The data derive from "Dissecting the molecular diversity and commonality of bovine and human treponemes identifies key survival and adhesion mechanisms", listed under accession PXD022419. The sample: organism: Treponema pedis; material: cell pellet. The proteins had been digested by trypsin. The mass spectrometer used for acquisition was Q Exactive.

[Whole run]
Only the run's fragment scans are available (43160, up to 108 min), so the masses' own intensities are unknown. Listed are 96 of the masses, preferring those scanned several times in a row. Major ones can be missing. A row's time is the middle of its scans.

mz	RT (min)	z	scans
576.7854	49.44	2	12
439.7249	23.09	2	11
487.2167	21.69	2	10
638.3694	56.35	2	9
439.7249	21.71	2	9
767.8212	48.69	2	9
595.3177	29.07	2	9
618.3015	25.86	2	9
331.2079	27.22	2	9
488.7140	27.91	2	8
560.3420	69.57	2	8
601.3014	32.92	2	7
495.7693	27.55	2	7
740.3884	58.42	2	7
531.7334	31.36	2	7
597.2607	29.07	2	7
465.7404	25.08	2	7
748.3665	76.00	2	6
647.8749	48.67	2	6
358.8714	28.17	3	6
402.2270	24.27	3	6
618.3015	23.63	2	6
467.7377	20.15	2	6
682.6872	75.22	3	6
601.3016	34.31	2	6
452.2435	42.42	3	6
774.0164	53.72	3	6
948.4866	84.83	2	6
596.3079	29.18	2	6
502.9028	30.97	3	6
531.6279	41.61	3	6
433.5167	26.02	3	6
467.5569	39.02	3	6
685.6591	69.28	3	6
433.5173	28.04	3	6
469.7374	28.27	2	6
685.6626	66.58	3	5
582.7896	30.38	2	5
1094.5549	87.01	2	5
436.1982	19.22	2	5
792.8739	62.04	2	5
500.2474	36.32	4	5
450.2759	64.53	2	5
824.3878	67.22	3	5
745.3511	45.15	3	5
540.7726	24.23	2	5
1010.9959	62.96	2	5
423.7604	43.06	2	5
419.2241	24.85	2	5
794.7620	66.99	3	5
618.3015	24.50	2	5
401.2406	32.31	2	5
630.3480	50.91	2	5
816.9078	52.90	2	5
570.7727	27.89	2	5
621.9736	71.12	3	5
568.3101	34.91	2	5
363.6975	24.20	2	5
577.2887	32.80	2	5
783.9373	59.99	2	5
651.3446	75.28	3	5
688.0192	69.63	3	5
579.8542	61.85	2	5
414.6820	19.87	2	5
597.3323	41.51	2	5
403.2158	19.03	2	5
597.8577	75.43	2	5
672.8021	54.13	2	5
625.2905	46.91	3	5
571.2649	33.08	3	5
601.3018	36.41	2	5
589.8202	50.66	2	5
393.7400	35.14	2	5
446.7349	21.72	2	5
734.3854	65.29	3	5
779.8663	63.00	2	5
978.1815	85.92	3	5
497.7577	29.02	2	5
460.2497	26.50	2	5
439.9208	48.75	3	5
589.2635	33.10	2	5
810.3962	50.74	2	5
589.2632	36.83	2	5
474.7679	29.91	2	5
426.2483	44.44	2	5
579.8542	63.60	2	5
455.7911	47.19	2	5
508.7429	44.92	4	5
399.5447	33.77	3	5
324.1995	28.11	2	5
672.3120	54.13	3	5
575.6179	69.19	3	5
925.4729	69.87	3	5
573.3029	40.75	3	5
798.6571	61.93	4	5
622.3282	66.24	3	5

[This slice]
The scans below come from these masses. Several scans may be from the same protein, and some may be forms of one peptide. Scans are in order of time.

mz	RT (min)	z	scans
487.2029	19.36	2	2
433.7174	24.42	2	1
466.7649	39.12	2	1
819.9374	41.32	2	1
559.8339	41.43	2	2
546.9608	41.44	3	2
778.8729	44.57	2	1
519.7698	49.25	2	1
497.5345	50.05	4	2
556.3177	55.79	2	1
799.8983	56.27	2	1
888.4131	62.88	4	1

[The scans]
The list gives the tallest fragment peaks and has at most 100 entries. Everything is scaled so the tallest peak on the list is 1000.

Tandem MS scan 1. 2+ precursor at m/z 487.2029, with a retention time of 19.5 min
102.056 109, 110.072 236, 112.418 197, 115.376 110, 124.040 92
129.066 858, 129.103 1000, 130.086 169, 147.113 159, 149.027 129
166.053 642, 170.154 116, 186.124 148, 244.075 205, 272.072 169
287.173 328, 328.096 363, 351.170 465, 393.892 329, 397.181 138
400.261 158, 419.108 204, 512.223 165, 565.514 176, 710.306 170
Ions assigned: no assignments
Best match: no confident match

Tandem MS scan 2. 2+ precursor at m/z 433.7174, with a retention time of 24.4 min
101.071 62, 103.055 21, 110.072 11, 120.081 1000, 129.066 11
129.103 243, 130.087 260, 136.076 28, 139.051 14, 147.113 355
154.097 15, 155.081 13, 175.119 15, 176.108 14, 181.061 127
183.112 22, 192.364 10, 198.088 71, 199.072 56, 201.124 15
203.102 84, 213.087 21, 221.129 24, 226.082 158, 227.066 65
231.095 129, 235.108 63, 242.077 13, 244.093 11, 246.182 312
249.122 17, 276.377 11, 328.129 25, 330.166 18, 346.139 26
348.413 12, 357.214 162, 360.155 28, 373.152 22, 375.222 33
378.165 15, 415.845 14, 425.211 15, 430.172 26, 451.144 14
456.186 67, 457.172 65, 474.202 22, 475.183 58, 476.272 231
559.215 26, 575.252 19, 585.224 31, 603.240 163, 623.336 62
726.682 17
Ions assigned: 147.11 y1, 246.18 y2, 375.22 y3, 476.27 y4, 623.34 y5, 244.09 b2, 129.10 y1-H2O, 130.09 y1-NH3, 357.21 y3-H2O, 226.08 b2-H2O, 227.07 b2-NH3, 373.15 b3-H2O, 474.20 b4-H2O, 475.18 b4-NH3, 603.24 b5-H2O, 101.07 a1, 221.13 int. FT-CO, 249.12 int. FT, 330.17 int. TEV, 360.16 int. FTE-H2O, 378.17 int. FTE, 120.08 imm(F)
Best match: QDFTEVK - fairly high, 90%
Source protein: Glutamate mutase sigma subunit (glmS, S6A8B9, Treponema pedis)

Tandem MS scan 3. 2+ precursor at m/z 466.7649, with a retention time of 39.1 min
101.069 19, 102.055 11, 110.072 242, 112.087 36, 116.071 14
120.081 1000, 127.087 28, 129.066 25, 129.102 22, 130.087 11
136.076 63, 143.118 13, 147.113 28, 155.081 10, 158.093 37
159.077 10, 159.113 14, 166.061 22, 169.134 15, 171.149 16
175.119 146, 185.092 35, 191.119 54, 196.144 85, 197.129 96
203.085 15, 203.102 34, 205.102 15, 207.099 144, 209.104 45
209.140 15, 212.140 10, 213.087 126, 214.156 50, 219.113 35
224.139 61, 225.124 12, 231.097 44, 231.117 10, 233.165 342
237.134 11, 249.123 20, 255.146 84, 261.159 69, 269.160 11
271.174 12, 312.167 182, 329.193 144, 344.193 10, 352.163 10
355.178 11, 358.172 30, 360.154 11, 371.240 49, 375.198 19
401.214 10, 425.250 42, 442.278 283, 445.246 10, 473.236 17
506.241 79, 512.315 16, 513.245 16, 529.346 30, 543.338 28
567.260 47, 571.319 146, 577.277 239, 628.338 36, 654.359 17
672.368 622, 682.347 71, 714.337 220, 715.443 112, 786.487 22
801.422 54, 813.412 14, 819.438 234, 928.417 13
Ions assigned: 175.12 y1, 329.19 y3, 442.28 y4, 571.32 y5, 672.37 y6, 819.44 y7, 261.16 b2, 158.09 y1-NH3, 255.15 y2-NH3, 312.17 y3-NH3, 425.25 y4-NH3, 654.36 y6-H2O, 801.42 y7-H2O, 401.21 y7-H2O^2, 344.19 b3-H2O, 473.24 b4-H2O, 233.17 a2, 127.09 int. GP-CO, 155.08 int. GP, 203.10 int. TE-CO, 213.09 int. TE-H2O, 231.10 int. TE, 249.12 int. FT, 102.06 imm(E), 112.09 imm(R-NH3), 120.08 imm(F)
Best match: LFTEIGPR - high, 99%
Source protein: a variant or close relative of Large ribosomal subunit protein bL17 (rplQ, A0A0B7GXM2, Treponema phagedenis)
Likely interfering peptide: QLMPDVHAMAER [z=3] - 375.20 y3, 506.24 y4, 577.28 y5, 714.34 y6

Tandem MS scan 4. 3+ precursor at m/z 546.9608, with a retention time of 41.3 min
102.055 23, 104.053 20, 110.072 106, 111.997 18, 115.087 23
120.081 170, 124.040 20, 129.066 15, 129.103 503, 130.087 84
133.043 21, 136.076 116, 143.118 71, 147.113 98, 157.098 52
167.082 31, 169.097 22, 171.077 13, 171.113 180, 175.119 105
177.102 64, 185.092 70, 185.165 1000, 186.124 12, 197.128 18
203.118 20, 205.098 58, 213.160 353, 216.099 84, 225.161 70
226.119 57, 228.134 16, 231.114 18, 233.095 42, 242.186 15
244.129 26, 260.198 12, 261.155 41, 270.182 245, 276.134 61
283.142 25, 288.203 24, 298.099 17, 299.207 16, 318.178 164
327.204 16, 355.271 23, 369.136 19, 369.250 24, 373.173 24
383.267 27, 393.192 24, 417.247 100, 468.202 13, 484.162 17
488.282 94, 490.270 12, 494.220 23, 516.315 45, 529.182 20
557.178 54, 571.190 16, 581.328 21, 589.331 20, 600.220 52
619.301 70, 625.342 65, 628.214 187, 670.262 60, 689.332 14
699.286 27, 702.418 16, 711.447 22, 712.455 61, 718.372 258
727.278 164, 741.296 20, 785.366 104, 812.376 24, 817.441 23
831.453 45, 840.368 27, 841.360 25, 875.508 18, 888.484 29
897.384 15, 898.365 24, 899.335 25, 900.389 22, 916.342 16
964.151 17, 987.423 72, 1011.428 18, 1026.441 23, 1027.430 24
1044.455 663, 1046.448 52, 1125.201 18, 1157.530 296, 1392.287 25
Ions assigned: 147.11 y1, 261.16 y2, 318.18 y3, 417.25 y4, 488.28 y5, 625.34 y6, 785.37 y7, 393.19 y7^2, 900.39 y8, 987.42 y9, 494.22 y9^2, 1044.46 y10, 1157.53 y11, 213.16 b2, 383.27 b4, 129.10 y1-H2O, 130.09 y1-NH3, 244.13 y2-NH3, 1026.44 y10-H2O, 1027.43 y10-NH3, 185.17 a2, 355.27 a4, 143.12 int. LG-CO, 157.10 int. GV, 171.11 int. LG, 228.13 int. AVG, 270.18 int. VLG, 298.10 int. C(cam)H, 327.20 int. GVIG, 369.14 int. C(cam)HA, 369.25 int. VLGV, 373.17 int. IGSD, 468.20 int. C(cam)HAV, 484.16 int. DC(cam)HA, 110.07 imm(H), 133.04 imm(C(cam))
Best match: LVLGVIGSDC(cam)HAVGNK - high, 99%
Source protein: Glutamate mutase sigma subunit (glmS, S6A8B9, Treponema pedis)

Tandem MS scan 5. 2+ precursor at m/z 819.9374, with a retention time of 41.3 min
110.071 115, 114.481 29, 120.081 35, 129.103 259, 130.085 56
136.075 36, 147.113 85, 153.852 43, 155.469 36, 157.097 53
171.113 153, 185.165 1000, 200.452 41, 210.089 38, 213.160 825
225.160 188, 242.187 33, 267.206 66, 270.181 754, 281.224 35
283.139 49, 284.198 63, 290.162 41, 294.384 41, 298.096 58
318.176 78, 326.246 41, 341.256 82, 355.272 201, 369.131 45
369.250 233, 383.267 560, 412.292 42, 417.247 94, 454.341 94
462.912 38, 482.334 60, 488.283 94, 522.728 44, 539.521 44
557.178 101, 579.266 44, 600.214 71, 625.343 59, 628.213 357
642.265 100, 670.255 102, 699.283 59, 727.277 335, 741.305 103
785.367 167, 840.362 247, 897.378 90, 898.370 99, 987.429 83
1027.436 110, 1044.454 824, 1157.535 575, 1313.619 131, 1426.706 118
The same neutral mass as scan 4, at another charge and at about the same time. The peaks in common include scan 4's y3, y4, y5, y6, y7, y9, y10 and y11.
Ions assigned: 147.11 y1, 318.18 y3, 417.25 y4, 488.28 y5, 625.34 y6, 785.37 y7, 987.43 y9, 1044.45 y10, 522.73 y10^2, 1157.54 y11, 579.27 y11^2, 1313.62 y13, 1426.71 y14, 213.16 b2, 326.25 b3, 383.27 b4, 482.33 b5, 129.10 y1-H2O, 130.09 y1-NH3, 1027.44 y10-NH3, 185.17 a2, 355.27 a4, 454.34 a5, 157.10 int. GV, 171.11 int. LG, 270.18 int. VLG, 298.10 int. C(cam)H, 369.13 int. C(cam)HA, 369.25 int. VLGV, 110.07 imm(H)
Best match: LVLGVIGSDC(cam)HAVGNK - high, 99%
Source protein: Glutamate mutase sigma subunit (glmS, S6A8B9, Treponema pedis)

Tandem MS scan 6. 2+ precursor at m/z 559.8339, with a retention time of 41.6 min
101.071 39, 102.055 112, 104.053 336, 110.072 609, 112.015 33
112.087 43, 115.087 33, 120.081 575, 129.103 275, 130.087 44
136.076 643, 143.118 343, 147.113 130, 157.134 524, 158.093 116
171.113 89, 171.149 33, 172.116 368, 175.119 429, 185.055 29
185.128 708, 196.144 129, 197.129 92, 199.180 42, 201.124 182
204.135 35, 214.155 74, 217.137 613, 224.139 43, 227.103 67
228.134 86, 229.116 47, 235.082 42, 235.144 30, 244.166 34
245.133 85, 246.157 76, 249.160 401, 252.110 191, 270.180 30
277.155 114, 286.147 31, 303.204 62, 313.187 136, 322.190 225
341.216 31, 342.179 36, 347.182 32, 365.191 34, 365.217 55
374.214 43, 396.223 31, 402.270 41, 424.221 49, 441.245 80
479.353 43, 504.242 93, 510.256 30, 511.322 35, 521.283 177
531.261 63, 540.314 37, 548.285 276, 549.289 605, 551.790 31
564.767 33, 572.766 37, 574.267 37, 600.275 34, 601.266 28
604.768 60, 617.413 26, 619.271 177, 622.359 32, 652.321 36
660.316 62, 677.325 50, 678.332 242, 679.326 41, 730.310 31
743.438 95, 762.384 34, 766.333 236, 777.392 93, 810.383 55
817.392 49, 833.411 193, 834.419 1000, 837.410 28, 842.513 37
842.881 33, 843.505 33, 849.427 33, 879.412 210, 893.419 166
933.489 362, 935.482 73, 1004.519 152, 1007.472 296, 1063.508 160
Ions assigned: 147.11 y1, 204.14 y2, 303.20 y3, 402.27 y4, 743.44 y8, 842.51 y9, 277.16 b2, 129.10 y1-H2O, 130.09 y1-NH3, 249.16 a2, 136.08 imm(Y)
Best match: LYVGGNIVVGK - fairly high, 90%
Source protein: Glutamate mutase sigma subunit (glmS, S6A8B9, Treponema pedis)

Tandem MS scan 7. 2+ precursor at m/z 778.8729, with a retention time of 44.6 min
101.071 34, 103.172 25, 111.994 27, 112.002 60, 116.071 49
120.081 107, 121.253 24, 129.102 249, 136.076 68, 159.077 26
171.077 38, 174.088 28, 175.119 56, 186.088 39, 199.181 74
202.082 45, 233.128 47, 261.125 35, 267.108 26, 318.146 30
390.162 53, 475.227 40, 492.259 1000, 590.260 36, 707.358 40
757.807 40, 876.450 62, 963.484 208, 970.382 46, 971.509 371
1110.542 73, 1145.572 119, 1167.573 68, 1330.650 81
Ions assigned: 175.12 y1, 492.26 y4, 876.45 y8, 963.48 y9, 1110.54 y10, 1167.57 y11, 390.16 b4, 475.23 y4-NH3, 590.26 y5-NH3, 171.08 b2-H2O, 159.08 int. SA, 174.09 int. NS-CO, 202.08 int. NS, 120.08 imm(F), 136.08 imm(Y)
Best match: STNSGFSAVVDPYGR - fairly high, 90%
Source protein: Apolipoprotein N-acyltransferase (lnt, S5ZNK4, Treponema pedis)

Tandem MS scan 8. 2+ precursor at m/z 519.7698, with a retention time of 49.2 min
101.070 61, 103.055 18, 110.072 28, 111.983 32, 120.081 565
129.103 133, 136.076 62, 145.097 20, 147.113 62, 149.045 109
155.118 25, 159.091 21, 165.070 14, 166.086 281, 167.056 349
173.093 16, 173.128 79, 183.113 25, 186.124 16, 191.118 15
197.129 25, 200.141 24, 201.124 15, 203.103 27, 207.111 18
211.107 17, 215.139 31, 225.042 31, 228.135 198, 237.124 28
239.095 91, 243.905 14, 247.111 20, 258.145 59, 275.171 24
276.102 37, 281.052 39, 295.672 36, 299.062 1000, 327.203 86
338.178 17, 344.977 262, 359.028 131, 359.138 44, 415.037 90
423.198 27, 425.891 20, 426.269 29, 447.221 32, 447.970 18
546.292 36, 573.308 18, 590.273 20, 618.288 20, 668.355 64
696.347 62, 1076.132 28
Ions assigned: no assignments
Best match: no peptide assigned

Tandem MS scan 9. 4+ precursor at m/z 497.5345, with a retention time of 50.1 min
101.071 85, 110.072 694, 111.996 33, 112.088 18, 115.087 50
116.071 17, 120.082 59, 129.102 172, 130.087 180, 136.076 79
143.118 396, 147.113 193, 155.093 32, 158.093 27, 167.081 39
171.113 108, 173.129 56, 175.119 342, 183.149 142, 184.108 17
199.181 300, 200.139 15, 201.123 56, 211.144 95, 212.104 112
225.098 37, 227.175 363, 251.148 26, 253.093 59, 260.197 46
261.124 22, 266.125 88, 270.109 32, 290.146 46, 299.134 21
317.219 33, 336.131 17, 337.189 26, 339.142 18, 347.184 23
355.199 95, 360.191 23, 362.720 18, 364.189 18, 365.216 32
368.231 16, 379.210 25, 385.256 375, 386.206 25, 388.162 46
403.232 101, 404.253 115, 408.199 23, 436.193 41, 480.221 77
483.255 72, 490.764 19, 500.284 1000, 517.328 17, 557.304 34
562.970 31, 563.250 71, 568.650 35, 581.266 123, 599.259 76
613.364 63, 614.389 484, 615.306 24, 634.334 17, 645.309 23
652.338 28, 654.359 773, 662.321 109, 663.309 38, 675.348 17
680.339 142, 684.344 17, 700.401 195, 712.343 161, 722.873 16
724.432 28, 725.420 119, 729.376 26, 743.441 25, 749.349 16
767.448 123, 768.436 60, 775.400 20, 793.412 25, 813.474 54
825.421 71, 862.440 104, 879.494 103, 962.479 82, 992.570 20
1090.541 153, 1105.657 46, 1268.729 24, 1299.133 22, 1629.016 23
Ions assigned: 147.11 y1, 260.20 y2, 317.22 y3, 404.25 y4, 517.33 y5, 614.39 y6, 879.49 y8, 992.57 y9, 1105.66 y10, 1268.73 y11, 568.65 y15^3, 171.11 b2, 360.19 b7^2, 129.10 y1-H2O, 130.09 y1-NH3, 724.43 y7-H2O, 725.42 y7-NH3, 362.72 y7-H2O^2, 143.12 a2, 299.13 int. PNS, 339.14 int. NSH, 355.20 int. PLSG, 379.21 int. IHQ, 388.16 int. SHY, 436.19 int. PNSH, 599.26 int. PNSHY, 712.34 int. PNSHYL, 101.07 imm(Q), 110.07 imm(H), 136.08 imm(Y)
Best match: LGLPNSHYLIHQPLSGIK - high, 99%
Source protein: a variant or close relative of ATP-dependent Clp protease proteolytic subunit (clpP, A0A0B7GZ26, Treponema phagedenis)
Likely interfering peptide: NLHDTVLSLPLDR [z=3] - 175.12 y1, 290.15 y2, 403.23 y3, 480.22 b4, 500.28 y4, 581.27 b5, 613.36 y5, 680.34 b6, 700.40 y6

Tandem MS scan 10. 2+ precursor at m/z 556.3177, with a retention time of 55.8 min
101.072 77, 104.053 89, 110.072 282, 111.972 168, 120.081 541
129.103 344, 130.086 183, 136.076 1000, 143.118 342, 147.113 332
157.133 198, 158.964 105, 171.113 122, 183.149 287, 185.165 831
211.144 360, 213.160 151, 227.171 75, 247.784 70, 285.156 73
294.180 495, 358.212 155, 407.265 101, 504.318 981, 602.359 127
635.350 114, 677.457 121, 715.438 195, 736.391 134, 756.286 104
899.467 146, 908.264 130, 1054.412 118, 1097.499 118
Ions assigned: 147.11 y1, 294.18 y2, 407.27 y3, 504.32 y4, 899.47 y7, 213.16 b2, 129.10 y1-H2O, 130.09 y1-NH3, 358.21 b3-H2O, 185.17 a2, 183.15 int. PL-CO, 211.14 int. PL, 104.05 imm(M), 120.08 imm(F), 136.08 imm(Y)
Best match: VLYTMPLFK - high, 99%
Source protein: Apolipoprotein N-acyltransferase (lnt, S5ZNK4, Treponema pedis)

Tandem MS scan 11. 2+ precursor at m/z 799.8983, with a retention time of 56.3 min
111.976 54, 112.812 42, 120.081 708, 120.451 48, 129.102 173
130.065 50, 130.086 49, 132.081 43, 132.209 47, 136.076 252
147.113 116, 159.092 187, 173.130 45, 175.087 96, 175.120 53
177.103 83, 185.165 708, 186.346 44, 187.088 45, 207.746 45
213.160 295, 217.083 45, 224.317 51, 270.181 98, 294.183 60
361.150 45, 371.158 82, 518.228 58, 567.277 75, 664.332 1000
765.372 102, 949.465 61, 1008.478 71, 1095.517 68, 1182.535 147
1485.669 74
Ions assigned: 147.11 y1, 294.18 y2, 567.28 y5, 664.33 y6, 765.37 y7, 1008.48 y9, 1095.52 y10, 1182.54 y11, 213.16 b2, 270.18 b3, 129.10 y1-H2O, 130.09 y1-NH3, 185.17 a2, 217.08 int. SE, 371.16 int. PGSE, 518.23 int. PGSEF, 120.08 imm(F), 159.09 imm(W)
Best match: LVGFSSGWTPGSEFK - high, 99%
Source protein: Apolipoprotein N-acyltransferase (lnt, S5ZNK4, Treponema pedis)

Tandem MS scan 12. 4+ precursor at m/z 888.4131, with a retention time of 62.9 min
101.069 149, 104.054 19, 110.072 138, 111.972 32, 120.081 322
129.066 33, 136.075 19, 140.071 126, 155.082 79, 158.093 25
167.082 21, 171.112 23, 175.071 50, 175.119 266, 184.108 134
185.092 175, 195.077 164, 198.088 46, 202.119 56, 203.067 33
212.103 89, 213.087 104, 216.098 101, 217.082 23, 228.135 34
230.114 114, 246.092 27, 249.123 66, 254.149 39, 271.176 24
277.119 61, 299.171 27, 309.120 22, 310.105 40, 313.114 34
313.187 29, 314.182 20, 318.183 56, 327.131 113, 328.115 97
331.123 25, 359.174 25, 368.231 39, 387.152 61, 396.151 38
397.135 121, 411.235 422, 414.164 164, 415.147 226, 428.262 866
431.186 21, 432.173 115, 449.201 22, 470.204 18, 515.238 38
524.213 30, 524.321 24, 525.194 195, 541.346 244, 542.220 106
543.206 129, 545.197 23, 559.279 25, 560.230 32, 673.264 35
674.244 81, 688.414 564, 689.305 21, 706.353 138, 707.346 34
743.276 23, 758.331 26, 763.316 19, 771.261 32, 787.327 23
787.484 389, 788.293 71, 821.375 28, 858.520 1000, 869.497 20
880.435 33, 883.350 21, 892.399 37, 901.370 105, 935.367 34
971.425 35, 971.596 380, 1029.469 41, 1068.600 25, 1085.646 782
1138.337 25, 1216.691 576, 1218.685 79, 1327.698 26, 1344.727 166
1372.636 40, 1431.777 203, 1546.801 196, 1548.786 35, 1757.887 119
Ions assigned: 175.12 y1, 559.28 y5, 706.35 y6, 821.38 y7, 892.40 y8, 1029.47 y9, 515.24 y9^2, 277.12 b2, 935.37 b8, 158.09 y1-NH3, 249.12 a2, 104.05 imm(M), 110.07 imm(H), 120.08 imm(F), 136.08 imm(Y)
Best match: FEAMGFDHVYPPGTSVETTINDLHADFPESAR - fairly high, 90%
Source protein: Glutamate mutase sigma subunit (glmS, S6A8B9, Treponema pedis)
Likely interfering peptide: QTDSQMNIAVFLPGVR [z=2] - 230.11 b2, 428.26 y4, 432.17 b4, 541.35 y5, 560.23 b5, 688.41 y6, 787.48 y7, 858.52 y8, 971.60 y9, 1085.65 y10, 1431.78 y13, 1546.80 y14

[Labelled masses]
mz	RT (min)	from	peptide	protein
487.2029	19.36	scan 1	unassigned	-
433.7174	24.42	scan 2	QDFTEVK	glmS
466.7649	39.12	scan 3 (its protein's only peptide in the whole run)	LFTEIGPR	a variant or close relative of rplQ (rests on one peptide)
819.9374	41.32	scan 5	LVLGVIGSDC(cam)HAVGNK	glmS
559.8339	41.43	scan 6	LYVGGNIVVGK	glmS
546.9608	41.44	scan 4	LVLGVIGSDC(cam)HAVGNK	glmS
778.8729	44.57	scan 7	STNSGFSAVVDPYGR	lnt
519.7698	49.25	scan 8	unassigned	-
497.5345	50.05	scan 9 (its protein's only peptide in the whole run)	LGLPNSHYLIHQPLSGIK	a variant or close relative of clpP (rests on one peptide)
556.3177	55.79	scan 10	VLYTMPLFK	lnt
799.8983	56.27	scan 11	LVGFSSGWTPGSEFK	lnt
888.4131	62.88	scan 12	FEAMGFDHVYPPGTSVETTINDLHADFPESAR	glmS

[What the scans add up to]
- Scans 2, 4, 5, 6 and 12: 4 peptides of Glutamate mutase sigma subunit (glmS, S6A8B9, Treponema pedis). These scans cover residues 7-22, 89-106 and 109-140 of its 141 residues.
- Scans 7, 10 and 11: 3 peptides of Apolipoprotein N-acyltransferase (lnt, S5ZNK4, Treponema pedis). These scans cover residues 364-378 and 453-476 of its 561 residues.